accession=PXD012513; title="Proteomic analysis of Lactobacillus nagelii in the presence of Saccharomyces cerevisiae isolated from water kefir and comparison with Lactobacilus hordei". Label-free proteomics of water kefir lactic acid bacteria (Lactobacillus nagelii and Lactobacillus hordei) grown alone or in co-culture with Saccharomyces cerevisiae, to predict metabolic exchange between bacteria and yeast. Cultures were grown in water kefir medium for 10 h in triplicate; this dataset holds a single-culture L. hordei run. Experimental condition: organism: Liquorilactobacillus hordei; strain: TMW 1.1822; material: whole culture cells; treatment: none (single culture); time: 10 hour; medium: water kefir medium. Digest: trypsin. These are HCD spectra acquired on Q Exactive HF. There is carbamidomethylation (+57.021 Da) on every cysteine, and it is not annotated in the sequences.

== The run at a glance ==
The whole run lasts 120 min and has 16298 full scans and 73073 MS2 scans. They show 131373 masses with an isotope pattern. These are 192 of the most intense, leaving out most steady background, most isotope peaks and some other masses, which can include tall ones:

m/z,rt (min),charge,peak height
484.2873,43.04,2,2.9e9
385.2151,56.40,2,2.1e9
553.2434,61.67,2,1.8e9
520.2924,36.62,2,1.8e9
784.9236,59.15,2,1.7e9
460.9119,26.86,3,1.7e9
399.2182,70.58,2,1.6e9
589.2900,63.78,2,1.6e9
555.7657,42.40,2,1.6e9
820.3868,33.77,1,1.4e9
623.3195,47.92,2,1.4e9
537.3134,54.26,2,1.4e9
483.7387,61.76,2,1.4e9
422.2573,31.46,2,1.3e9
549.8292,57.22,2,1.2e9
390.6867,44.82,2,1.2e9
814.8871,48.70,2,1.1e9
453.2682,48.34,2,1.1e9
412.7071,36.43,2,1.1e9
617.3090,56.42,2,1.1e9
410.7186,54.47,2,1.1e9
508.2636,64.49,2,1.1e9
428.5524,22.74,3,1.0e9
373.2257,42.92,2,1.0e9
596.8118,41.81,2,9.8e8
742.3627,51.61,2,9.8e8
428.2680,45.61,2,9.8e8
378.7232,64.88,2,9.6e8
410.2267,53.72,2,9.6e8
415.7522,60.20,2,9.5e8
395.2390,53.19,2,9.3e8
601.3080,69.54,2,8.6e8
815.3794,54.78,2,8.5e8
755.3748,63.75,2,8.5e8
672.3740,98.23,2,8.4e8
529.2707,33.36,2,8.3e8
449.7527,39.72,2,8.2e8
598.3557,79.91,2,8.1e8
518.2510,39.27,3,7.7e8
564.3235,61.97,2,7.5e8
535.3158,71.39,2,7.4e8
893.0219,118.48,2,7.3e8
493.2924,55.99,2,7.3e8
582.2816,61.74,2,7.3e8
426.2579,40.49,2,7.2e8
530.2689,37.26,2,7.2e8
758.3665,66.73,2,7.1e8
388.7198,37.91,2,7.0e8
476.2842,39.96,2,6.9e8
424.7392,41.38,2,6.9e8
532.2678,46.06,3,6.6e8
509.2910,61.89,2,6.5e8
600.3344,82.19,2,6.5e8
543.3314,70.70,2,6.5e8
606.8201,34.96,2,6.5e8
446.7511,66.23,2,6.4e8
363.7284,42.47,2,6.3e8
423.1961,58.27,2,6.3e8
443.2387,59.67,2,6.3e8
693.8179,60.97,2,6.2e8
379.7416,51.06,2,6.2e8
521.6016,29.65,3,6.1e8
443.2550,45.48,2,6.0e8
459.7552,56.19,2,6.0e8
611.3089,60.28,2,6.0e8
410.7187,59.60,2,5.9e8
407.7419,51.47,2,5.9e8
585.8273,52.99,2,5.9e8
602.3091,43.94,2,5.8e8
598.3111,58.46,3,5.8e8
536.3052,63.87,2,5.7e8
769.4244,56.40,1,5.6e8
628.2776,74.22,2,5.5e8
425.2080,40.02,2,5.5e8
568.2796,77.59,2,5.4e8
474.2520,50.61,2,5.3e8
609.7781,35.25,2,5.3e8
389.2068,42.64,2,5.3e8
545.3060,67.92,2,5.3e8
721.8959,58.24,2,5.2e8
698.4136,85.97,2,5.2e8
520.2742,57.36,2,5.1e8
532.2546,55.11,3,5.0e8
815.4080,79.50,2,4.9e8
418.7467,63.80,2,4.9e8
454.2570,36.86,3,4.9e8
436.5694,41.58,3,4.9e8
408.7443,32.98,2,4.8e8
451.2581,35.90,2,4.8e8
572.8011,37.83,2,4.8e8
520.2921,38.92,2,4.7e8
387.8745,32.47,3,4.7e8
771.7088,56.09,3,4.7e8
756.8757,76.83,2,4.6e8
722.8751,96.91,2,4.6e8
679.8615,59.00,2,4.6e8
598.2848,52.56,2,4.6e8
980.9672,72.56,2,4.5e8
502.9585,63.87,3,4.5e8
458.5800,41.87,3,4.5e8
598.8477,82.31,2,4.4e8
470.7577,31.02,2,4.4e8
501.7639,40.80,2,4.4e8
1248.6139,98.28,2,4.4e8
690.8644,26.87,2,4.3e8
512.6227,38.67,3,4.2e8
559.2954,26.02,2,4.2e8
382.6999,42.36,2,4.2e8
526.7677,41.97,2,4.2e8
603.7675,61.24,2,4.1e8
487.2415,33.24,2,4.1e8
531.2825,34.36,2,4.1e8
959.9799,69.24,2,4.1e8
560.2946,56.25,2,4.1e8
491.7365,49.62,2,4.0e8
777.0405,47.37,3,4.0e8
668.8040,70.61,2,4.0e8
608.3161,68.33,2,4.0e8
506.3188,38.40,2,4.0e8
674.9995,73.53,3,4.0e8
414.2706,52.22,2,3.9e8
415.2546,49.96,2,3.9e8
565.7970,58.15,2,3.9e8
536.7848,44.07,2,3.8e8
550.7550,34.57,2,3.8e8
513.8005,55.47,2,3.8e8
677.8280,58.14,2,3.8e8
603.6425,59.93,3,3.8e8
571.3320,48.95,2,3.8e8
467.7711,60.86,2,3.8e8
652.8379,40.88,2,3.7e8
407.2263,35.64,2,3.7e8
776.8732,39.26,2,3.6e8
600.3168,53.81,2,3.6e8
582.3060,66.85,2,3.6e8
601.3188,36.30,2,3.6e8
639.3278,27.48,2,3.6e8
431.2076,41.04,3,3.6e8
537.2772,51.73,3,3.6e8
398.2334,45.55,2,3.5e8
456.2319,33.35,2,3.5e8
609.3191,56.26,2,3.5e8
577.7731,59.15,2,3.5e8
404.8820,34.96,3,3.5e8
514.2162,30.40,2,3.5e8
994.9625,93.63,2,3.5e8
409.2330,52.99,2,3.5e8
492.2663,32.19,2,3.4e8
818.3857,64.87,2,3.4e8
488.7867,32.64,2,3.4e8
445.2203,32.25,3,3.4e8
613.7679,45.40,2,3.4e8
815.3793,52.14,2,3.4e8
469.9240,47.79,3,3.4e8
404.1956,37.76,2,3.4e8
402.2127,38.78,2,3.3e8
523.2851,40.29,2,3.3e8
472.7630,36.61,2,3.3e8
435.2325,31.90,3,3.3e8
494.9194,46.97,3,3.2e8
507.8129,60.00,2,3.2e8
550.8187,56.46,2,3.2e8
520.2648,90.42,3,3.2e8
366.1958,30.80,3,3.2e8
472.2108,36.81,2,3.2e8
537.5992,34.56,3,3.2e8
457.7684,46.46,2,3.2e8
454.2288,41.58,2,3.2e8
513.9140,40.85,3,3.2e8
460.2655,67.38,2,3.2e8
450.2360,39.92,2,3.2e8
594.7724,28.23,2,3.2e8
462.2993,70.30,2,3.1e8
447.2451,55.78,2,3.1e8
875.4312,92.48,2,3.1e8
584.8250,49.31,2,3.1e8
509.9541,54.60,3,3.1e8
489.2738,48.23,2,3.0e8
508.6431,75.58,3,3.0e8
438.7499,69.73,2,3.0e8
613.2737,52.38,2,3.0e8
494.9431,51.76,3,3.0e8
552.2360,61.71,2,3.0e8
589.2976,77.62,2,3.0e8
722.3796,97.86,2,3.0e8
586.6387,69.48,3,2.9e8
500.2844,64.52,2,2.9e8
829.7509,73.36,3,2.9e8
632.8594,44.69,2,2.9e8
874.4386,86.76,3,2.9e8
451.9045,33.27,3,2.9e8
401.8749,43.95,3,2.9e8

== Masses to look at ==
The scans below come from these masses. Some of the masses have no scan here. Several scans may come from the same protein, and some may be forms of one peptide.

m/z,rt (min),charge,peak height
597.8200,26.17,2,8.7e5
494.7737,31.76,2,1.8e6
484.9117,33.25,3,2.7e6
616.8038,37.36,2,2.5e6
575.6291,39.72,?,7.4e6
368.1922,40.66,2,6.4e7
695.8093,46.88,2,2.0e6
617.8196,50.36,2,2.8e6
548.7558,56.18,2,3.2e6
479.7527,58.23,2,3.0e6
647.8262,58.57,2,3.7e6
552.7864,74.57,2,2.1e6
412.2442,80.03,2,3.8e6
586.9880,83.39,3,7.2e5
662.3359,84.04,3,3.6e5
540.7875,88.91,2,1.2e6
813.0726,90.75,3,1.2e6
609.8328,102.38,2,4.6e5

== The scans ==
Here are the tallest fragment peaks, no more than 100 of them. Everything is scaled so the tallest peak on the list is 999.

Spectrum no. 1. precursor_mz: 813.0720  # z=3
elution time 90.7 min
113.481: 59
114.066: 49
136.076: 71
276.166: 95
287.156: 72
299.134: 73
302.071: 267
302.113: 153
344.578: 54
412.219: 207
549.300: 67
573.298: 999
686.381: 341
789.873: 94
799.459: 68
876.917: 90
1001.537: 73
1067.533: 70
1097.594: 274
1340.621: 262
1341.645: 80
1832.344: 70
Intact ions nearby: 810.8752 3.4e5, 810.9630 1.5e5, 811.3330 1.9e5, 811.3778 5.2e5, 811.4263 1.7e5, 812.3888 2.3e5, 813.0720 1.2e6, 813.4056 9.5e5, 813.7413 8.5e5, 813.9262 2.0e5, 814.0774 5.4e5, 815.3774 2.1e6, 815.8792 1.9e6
Top hit: YLYHTEFLSGEPSNLLPAETR (90%)
Source protein: Glycosyl transferase family 2 (BSQ49_10750, A0A3S6QRD3, Liquorilactobacillus hordei)
Fragment assignments: 136.076 -> imm Y, 276.166 -> y(2), 287.156 -> y(5) 2+, 299.134 -> internal PSN, 412.219 -> a(3), 549.300 -> y(10) 2+, 573.298 -> y(5), 686.381 -> y(6), 799.459 -> y(7), 1097.594 -> y(10), 1340.621 -> b(11)

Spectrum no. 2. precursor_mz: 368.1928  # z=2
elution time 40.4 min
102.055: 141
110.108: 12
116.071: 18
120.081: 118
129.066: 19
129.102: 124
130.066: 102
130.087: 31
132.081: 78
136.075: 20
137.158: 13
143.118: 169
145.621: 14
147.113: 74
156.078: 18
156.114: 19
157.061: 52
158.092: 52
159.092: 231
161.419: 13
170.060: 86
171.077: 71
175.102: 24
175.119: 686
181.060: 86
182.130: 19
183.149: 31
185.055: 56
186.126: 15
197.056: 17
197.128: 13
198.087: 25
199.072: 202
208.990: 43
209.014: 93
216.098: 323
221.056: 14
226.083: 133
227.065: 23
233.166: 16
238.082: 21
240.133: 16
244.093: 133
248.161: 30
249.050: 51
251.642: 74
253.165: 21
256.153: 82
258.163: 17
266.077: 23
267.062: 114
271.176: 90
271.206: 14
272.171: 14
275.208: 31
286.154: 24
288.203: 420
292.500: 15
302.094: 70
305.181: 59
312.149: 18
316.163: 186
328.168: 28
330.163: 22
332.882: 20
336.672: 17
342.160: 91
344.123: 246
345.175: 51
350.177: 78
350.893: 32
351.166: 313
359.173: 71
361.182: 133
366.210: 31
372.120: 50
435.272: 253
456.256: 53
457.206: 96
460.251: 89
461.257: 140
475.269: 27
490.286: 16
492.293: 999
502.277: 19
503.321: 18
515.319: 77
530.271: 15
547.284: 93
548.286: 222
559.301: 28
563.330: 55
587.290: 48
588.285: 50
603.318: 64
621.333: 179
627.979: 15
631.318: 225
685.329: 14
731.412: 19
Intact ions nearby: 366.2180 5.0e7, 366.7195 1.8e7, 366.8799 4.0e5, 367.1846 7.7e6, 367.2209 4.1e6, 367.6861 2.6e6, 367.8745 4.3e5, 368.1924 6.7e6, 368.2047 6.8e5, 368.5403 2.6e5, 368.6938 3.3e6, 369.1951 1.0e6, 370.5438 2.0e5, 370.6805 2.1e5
Top hit: no confident match

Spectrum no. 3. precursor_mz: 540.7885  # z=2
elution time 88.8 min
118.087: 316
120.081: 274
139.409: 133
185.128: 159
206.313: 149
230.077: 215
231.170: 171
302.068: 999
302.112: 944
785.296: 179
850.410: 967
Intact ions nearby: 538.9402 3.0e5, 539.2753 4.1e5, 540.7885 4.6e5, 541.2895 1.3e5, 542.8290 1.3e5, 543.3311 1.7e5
Top hit: DNQLHLEIV (90%)
Source protein: Phosphotransferase system EIIC domain-containing protein (BSQ49_00230, A0A3Q8CAR2, Liquorilactobacillus hordei)
Fragment assignments: 118.087 -> y(1), 230.077 -> b(2), 231.170 -> y(2), 850.410 -> b(7)

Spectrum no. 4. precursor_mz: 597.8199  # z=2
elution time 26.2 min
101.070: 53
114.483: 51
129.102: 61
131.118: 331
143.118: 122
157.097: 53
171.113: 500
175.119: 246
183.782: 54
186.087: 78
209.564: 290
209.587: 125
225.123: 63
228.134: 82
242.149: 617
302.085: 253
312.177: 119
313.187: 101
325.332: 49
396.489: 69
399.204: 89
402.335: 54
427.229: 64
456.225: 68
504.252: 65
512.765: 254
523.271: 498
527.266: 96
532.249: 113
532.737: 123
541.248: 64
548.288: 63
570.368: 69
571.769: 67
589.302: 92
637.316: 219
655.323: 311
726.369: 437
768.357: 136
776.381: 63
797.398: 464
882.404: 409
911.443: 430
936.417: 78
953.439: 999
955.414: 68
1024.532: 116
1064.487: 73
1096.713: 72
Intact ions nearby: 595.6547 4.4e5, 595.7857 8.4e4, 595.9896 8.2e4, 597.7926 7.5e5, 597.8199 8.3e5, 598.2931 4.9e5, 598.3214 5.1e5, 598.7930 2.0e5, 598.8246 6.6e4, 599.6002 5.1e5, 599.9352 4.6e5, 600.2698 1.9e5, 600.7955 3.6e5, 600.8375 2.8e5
Top hit: VALNAAQQSHR (99%)
Source protein: Ribosomal RNA small subunit methyltransferase E (BSQ49_06615, A0A3Q8C9K1, Liquorilactobacillus hordei)
Fragment assignments: 101.070 -> imm Q, 143.118 -> a(2), 171.113 -> b(2), 175.119 -> y(1), 186.087 -> internal NA, 228.134 -> internal LN, 312.177 -> y(2), 399.204 -> y(3), 456.225 -> y(8) 2+, 504.252 -> y(9)-NH3 2+, 512.765 -> y(9) 2+, 527.266 -> y(4), 548.288 -> y(10) 2+, 589.302 -> p-NH3 2+, 637.316 -> y(5)-H2O, 655.323 -> y(5), 726.369 -> y(6), 797.398 -> y(7), 911.443 -> y(8), 1024.532 -> y(9)
Probably co-isolated: IQANMNPNHR (2+, m/z 597.79): 242.149 -> b(2), 313.187 -> b(3), 427.229 -> b(4), 523.271 -> y(4), 768.357 -> y(6), 882.404 -> y(7), 953.439 -> y(8)

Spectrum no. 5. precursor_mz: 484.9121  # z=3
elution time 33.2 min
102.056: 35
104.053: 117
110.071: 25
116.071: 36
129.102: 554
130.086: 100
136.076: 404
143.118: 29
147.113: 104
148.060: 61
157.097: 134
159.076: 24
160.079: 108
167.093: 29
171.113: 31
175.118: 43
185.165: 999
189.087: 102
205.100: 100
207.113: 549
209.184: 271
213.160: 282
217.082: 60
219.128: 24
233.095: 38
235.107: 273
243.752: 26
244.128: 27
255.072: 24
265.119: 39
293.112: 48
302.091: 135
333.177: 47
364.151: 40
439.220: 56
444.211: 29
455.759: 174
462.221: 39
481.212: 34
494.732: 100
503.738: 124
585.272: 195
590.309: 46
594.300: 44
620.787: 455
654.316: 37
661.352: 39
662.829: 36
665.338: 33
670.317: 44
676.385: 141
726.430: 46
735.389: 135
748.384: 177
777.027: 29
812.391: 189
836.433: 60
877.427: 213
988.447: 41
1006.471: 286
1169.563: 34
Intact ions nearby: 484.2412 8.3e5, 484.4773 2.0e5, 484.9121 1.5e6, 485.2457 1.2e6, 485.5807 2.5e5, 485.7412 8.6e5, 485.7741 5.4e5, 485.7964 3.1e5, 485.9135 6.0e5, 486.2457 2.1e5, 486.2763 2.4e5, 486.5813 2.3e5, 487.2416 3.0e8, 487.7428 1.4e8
Top hit: LVAYEESAKEGEK (99%)
Source protein: Ribosomal RNA small subunit methyltransferase E (BSQ49_06615, A0A3Q8C9K1, Liquorilactobacillus hordei)
Fragment assignments: 102.056 -> imm E, 129.102 -> y(1)-H2O, 130.086 -> y(1)-NH3, 136.076 -> imm Y, 143.118 -> internal VA-CO, 147.113 -> y(1), 159.076 -> internal SA, 167.093 -> y(3) 2+, 171.113 -> internal VA, 185.165 -> a(2), 189.087 -> internal ES-CO, 207.113 -> internal AY-CO, 213.160 -> b(2), 217.082 -> internal ES, 235.107 -> internal AY, 265.119 -> internal YE-CO, 293.112 -> internal YE, 333.177 -> y(3), 364.151 -> internal AYE, 439.220 -> y(8) 2+, 444.211 -> y(4)-H2O, 462.221 -> y(4), 494.732 -> y(9)-H2O 2+, 503.738 -> y(9) 2+, 585.272 -> y(10) 2+, 590.309 -> y(5), 620.787 -> y(11) 2+, 661.352 -> y(6), 670.317 -> y(12) 2+, 748.384 -> y(7), 877.427 -> y(8), 1006.471 -> y(9)

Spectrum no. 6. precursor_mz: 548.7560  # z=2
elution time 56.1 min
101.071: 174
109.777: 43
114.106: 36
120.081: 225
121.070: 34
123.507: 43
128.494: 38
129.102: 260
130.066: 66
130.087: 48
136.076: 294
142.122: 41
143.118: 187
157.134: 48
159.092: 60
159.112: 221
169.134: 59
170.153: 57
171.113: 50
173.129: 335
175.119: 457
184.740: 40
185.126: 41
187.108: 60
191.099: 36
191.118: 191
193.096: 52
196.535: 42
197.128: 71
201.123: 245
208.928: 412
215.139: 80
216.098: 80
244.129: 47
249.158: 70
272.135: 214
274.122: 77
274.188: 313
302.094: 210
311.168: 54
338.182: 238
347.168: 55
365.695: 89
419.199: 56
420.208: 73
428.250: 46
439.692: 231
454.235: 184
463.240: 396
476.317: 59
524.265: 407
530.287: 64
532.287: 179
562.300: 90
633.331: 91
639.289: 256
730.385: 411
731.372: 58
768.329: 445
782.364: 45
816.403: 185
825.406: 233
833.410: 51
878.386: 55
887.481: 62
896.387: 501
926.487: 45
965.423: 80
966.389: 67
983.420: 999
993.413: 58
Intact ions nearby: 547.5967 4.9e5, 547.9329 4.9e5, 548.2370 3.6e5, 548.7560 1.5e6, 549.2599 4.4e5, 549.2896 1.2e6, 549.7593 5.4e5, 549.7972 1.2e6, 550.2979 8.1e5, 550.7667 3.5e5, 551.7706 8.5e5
Top hit: ISQEDWYR (99%)
Source protein: Glycosyl transferase family 2 (BSQ49_10750, A0A3S6QRD3, Liquorilactobacillus hordei)
Fragment assignments: 101.071 -> imm Q, 136.076 -> imm Y, 159.092 -> imm W, 173.129 -> a(2), 175.119 -> y(1), 201.123 -> b(2), 216.098 -> internal SQ, 311.168 -> b(3)-H2O, 338.182 -> y(2), 439.692 -> y(6)-H2O 2+, 524.265 -> y(3), 639.289 -> y(4), 768.329 -> y(5), 878.386 -> y(6)-H2O, 896.387 -> y(6), 966.389 -> y(7)-NH3, 983.420 -> y(7)

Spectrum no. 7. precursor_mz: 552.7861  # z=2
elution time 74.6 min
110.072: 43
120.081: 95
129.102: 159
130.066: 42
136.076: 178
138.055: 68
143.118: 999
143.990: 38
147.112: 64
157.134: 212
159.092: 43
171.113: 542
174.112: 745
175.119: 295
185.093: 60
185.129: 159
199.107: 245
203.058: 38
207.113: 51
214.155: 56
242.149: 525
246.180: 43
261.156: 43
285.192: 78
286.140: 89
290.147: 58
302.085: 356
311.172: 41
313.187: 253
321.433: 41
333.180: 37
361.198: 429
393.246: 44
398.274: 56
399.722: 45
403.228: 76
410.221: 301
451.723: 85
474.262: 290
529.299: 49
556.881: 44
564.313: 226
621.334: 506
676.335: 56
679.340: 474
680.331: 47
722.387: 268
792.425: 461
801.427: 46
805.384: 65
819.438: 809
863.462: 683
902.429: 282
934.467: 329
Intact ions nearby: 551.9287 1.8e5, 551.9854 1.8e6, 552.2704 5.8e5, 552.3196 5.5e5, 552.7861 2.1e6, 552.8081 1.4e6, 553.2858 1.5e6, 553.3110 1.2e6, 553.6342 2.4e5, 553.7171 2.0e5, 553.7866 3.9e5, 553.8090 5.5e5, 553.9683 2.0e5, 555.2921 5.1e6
Top hit: GIDPTFAIDR (99%)
Source protein: Glycosyl transferase family 2 (BSQ49_10750, A0A3S6QRD3, Liquorilactobacillus hordei)
Fragment assignments: 120.081 -> imm F, 143.118 -> a(2), 157.134 -> internal AI-CO, 171.113 -> b(2), 175.119 -> y(1), 185.129 -> internal AI, 199.107 -> internal PT, 286.140 -> b(3), 290.147 -> y(2), 311.172 -> y(5) 2+, 403.228 -> y(3), 410.221 -> y(7) 2+, 474.262 -> y(4), 621.334 -> y(5), 722.387 -> y(6), 801.427 -> y(7)-H2O, 819.438 -> y(7), 934.467 -> y(8)

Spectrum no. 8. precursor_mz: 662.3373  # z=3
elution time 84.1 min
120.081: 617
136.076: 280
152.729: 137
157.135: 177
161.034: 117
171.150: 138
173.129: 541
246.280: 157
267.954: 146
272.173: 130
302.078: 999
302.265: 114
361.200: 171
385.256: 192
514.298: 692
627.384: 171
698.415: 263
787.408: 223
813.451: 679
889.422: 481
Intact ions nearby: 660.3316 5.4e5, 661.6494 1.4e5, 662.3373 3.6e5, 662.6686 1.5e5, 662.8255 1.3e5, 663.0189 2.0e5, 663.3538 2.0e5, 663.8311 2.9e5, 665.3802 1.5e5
Top hit: IPNVHYCSSLDAIELPR picked at isotope +1 (90%)
Source protein: Ribosomal RNA small subunit methyltransferase E (BSQ49_06615, A0A3Q8C9K1, Liquorilactobacillus hordei)
Fragment assignments: 136.076 -> imm Y, 272.173 -> y(2), 385.256 -> y(3), 514.298 -> y(4), 627.384 -> y(5), 698.415 -> y(6), 813.451 -> y(7)

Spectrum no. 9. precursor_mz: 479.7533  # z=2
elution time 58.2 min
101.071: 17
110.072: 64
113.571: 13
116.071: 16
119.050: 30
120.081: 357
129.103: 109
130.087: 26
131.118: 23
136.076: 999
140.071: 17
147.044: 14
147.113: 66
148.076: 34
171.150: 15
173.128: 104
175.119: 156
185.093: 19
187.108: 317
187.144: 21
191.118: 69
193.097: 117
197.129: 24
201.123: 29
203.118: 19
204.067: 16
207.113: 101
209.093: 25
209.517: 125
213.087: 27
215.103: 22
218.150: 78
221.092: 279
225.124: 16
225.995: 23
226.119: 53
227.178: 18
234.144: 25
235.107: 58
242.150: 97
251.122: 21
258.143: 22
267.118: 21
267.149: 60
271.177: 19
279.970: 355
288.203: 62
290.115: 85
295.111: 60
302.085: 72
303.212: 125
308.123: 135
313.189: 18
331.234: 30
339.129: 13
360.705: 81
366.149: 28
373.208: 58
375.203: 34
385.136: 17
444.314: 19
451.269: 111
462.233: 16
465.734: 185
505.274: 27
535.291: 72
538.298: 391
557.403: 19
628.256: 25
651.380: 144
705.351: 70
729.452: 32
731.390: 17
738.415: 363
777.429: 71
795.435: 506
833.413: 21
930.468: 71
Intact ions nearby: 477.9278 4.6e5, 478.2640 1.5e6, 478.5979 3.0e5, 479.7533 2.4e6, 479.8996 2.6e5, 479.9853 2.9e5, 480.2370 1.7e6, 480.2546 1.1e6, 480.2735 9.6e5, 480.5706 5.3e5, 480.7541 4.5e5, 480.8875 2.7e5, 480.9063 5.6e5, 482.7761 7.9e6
Top hit: YGSLSYIR (99%)
Source protein: Glycosyl transferase family 2 (BSQ49_10750, A0A3S6QRD3, Liquorilactobacillus hordei)
Fragment assignments: 136.076 -> imm Y, 173.128 -> internal SL-CO, 175.119 -> y(1), 193.097 -> a(2), 201.123 -> internal SL, 221.092 -> b(2), 258.143 -> internal GSL, 271.177 -> y(2)-NH3, 288.203 -> y(2), 290.115 -> b(3)-H2O, 308.123 -> b(3), 360.705 -> y(6)-H2O 2+, 451.269 -> y(3), 538.298 -> y(4), 651.380 -> y(5), 738.415 -> y(6), 777.429 -> y(7)-H2O, 795.435 -> y(7)

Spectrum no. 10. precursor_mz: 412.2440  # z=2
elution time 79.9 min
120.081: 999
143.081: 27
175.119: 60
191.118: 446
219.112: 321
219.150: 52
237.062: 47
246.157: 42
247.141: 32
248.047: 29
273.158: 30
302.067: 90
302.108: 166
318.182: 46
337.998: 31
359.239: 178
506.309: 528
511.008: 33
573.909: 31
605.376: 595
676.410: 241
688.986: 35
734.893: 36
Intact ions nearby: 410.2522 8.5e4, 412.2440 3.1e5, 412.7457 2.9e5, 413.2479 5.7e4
Top hit: FAVFLAR (99%)
Source protein: Glycosyl transferase family 2 (BSQ49_10750, A0A3S6QRD3, Liquorilactobacillus hordei)
Fragment assignments: 120.081 -> imm F, 175.119 -> y(1), 191.118 -> a(2), 219.112 -> b(2), 246.157 -> y(2), 318.182 -> b(3), 359.239 -> y(3), 506.309 -> y(4), 605.376 -> y(5), 676.410 -> y(6)

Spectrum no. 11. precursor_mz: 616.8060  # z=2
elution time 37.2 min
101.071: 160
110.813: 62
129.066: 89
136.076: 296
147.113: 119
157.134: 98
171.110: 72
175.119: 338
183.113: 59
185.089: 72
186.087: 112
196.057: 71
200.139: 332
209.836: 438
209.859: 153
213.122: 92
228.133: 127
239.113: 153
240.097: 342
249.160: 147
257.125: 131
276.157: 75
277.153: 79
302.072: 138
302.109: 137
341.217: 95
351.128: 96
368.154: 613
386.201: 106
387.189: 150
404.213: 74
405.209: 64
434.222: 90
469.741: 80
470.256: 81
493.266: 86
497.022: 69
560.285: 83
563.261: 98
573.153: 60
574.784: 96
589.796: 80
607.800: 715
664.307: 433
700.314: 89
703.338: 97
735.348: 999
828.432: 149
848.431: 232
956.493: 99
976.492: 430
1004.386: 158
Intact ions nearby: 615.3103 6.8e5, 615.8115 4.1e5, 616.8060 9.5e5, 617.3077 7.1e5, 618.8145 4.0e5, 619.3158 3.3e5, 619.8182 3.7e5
Top hit: QQQIATEMQR (99%)
Source protein: Glycosyl transferase family 2 (BSQ49_10750, A0A3S6QRD3, Liquorilactobacillus hordei)
Fragment assignments: 101.071 -> a(1), 175.119 -> y(1), 239.113 -> b(2)-H2O, 240.097 -> b(2)-NH3, 257.125 -> b(2), 368.154 -> b(3)-NH3, 434.222 -> y(3), 563.261 -> y(4), 607.800 -> p-H2O 2+, 664.307 -> y(5), 735.348 -> y(6), 848.431 -> y(7), 976.492 -> y(8)

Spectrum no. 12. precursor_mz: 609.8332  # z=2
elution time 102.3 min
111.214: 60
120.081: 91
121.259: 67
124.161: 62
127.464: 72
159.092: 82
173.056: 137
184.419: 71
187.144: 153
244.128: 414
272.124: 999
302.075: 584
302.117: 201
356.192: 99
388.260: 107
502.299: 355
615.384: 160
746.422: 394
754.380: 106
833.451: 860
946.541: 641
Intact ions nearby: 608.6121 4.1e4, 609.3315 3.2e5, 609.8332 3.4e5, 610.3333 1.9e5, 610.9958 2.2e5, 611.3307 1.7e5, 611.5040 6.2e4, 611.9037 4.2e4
Top hit: DGVLSMINQLK picked at isotope +1 (99%)
Source protein: Glycosyl transferase family 2 (BSQ49_10750, A0A3S6QRD3, Liquorilactobacillus hordei)
Fragment assignments: 173.056 -> b(2), 244.128 -> a(3), 272.124 -> b(3), 356.192 -> internal INQ, 388.260 -> y(3), 502.299 -> y(4), 615.384 -> y(5), 746.422 -> y(6), 833.451 -> y(7), 946.541 -> y(8)

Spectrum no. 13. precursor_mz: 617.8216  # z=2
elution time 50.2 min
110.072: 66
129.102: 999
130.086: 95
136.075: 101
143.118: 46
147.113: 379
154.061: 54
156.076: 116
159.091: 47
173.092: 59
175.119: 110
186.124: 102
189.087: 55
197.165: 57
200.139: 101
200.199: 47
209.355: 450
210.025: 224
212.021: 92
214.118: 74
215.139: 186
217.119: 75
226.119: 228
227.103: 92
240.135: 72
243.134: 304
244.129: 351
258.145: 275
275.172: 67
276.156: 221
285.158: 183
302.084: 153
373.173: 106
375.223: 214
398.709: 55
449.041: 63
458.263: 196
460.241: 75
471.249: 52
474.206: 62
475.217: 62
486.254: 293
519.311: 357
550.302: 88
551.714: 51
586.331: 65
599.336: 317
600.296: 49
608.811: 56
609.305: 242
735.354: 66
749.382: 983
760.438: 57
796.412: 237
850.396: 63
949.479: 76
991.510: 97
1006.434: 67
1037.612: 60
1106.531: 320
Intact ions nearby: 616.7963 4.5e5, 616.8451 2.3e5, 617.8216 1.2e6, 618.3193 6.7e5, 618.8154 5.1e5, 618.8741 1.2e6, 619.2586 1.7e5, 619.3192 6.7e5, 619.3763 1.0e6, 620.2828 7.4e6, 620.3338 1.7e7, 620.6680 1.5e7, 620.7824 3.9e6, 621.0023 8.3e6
Top hit: KDEIPEFTQK (99%)
Source protein: Glycosyl transferase family 2 (BSQ49_10750, A0A3S6QRD3, Liquorilactobacillus hordei)
Fragment assignments: 129.102 -> y(1)-H2O, 130.086 -> y(1)-NH3, 147.113 -> y(1), 226.119 -> b(2)-H2O, 227.103 -> b(2)-NH3, 244.129 -> b(2), 258.145 -> y(2)-NH3, 275.172 -> y(2), 373.173 -> b(3), 458.263 -> a(4), 475.217 -> internal PEFT, 486.254 -> b(4), 608.811 -> p-H2O 2+, 609.305 -> p-NH3 2+, 749.382 -> y(6), 991.510 -> y(8), 1106.531 -> y(9)

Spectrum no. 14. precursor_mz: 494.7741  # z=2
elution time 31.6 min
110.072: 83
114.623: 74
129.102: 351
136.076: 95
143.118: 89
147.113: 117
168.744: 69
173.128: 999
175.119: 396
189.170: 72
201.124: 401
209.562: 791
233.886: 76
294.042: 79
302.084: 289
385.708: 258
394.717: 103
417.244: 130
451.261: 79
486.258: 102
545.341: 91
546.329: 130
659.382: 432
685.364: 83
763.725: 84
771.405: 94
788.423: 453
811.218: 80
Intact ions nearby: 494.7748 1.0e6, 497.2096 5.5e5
Top hit: SLENKLER (95%)
Source protein: Glycosyl transferase family 2 (BSQ49_10750, A0A3S6QRD3, Liquorilactobacillus hordei)
Fragment assignments: 173.128 -> a(2), 175.119 -> y(1), 201.124 -> b(2), 385.708 -> y(6)-H2O 2+, 394.717 -> y(6) 2+, 417.244 -> y(3), 451.261 -> y(7) 2+, 486.258 -> p-NH3 2+, 545.341 -> y(4), 659.382 -> y(5), 771.405 -> y(6)-NH3, 788.423 -> y(6)

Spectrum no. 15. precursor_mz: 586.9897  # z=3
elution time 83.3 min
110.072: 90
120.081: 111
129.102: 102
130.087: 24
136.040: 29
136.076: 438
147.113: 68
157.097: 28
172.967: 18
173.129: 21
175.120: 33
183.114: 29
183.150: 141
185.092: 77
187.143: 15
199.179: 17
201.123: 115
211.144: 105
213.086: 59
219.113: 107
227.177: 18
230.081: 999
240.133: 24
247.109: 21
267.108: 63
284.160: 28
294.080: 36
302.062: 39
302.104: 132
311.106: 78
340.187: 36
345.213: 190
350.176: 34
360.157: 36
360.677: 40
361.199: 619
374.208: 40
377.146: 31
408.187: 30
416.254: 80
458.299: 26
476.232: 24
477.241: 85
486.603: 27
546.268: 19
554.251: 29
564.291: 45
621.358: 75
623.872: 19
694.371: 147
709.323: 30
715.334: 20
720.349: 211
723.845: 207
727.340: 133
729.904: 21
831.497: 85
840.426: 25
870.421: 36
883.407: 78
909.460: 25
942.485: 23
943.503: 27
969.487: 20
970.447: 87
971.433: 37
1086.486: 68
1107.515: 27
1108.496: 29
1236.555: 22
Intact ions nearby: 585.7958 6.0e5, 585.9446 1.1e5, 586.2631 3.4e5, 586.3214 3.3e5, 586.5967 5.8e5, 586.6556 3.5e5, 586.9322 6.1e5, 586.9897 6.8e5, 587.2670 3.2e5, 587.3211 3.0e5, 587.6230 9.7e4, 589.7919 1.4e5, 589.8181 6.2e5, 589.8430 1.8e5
Top hit: SPIHEYLSPIYIPTK picked at isotope +1 (99%)
Source protein: Glycosyl transferase family 2 (BSQ49_10750, A0A3S6QRD3, Liquorilactobacillus hordei)
Fragment assignments: 110.072 -> imm H, 129.102 -> y(1)-H2O, 130.087 -> y(1)-NH3, 136.076 -> imm Y, 147.113 -> y(1), 157.097 -> a(2), 185.092 -> b(2), 345.213 -> y(3), 374.208 -> internal PIY, 416.254 -> y(7) 2+, 458.299 -> y(4), 546.268 -> b(5)-H2O, 621.358 -> y(5), 727.340 -> b(6), 831.497 -> y(7), 840.426 -> b(7)

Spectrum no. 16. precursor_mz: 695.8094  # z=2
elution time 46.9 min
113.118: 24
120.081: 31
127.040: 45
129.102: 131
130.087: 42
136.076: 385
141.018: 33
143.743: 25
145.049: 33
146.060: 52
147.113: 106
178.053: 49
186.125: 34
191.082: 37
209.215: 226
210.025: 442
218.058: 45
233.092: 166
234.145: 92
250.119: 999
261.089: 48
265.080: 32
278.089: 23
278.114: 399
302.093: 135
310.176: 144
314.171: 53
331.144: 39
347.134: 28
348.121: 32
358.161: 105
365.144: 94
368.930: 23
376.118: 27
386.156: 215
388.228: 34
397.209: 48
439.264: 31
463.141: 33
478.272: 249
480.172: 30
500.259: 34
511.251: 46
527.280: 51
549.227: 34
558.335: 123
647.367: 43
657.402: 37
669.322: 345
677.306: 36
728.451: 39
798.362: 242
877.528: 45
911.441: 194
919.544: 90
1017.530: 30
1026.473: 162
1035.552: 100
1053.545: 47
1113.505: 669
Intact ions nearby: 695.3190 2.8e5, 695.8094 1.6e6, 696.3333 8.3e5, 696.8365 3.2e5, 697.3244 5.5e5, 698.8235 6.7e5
Top hit: NYSDLEGTNYSK (99%)
Source protein: Glycosyl transferase family 2 (BSQ49_10750, A0A3S6QRD3, Liquorilactobacillus hordei)
Fragment assignments: 129.102 -> y(1)-H2O, 130.087 -> y(1)-NH3, 136.076 -> imm Y, 147.113 -> y(1), 234.145 -> y(2), 250.119 -> a(2), 261.089 -> b(2)-NH3, 278.114 -> b(2), 347.134 -> b(3)-H2O, 348.121 -> b(3)-NH3, 358.161 -> internal DLE, 365.144 -> b(3), 397.209 -> y(3), 463.141 -> b(4)-NH3, 480.172 -> b(4), 511.251 -> y(4), 669.322 -> y(6), 798.362 -> y(7), 911.441 -> y(8), 1026.473 -> y(9), 1113.505 -> y(10)

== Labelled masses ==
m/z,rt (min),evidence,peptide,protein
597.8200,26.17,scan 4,VALNAAQQSHR,Ribosomal RNA small subunit methyltransferase E (A0A3Q8C9K1)
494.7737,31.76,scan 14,SLENKLER,Glycosyl transferase family 2 (A0A3S6QRD3)
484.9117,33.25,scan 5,LVAYEESAKEGEK,Ribosomal RNA small subunit methyltransferase E (A0A3Q8C9K1)
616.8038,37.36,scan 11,QQQIATEMQR,Glycosyl transferase family 2 (A0A3S6QRD3)
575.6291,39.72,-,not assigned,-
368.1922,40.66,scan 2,not assigned,-
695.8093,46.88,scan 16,NYSDLEGTNYSK,Glycosyl transferase family 2 (A0A3S6QRD3)
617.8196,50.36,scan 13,KDEIPEFTQK,Glycosyl transferase family 2 (A0A3S6QRD3)
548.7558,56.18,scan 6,ISQEDWYR,Glycosyl transferase family 2 (A0A3S6QRD3)
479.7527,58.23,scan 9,YGSLSYIR,Glycosyl transferase family 2 (A0A3S6QRD3)
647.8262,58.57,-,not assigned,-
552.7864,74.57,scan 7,GIDPTFAIDR,Glycosyl transferase family 2 (A0A3S6QRD3)
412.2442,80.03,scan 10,FAVFLAR,Glycosyl transferase family 2 (A0A3S6QRD3)
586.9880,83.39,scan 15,SPIHEYLSPIYIPTK picked at isotope +1,Glycosyl transferase family 2 (A0A3S6QRD3)
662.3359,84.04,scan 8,IPNVHYCSSLDAIELPR picked at isotope +1,Ribosomal RNA small subunit methyltransferase E (A0A3Q8C9K1)
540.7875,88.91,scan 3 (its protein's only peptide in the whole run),DNQLHLEIV,Phosphotransferase system EIIC domain-containing protein (A0A3Q8CAR2) (rests on one peptide)
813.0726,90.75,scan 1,YLYHTEFLSGEPSNLLPAETR,Glycosyl transferase family 2 (A0A3S6QRD3)
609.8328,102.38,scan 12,DGVLSMINQLK picked at isotope +1,Glycosyl transferase family 2 (A0A3S6QRD3)

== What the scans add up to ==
- Scans 1, 6, 7, 9, 10, 11, 12, 13, 14, 15 and 16: 11 peptides of Glycosyl transferase family 2 (BSQ49_10750, A0A3S6QRD3, Liquorilactobacillus hordei). These scans cover residues 120-127, 129-140, 157-171, 186-193, 500-517, 530-539, 589-616, 661-670 and 689-699 of its 718 residues.
- Scans 4, 5 and 8: 3 peptides of Ribosomal RNA small subunit methyltransferase E (BSQ49_06615, A0A3Q8C9K1, Liquorilactobacillus hordei). These scans cover residues 131-141, 144-160 and 165-177 of its 252 residues.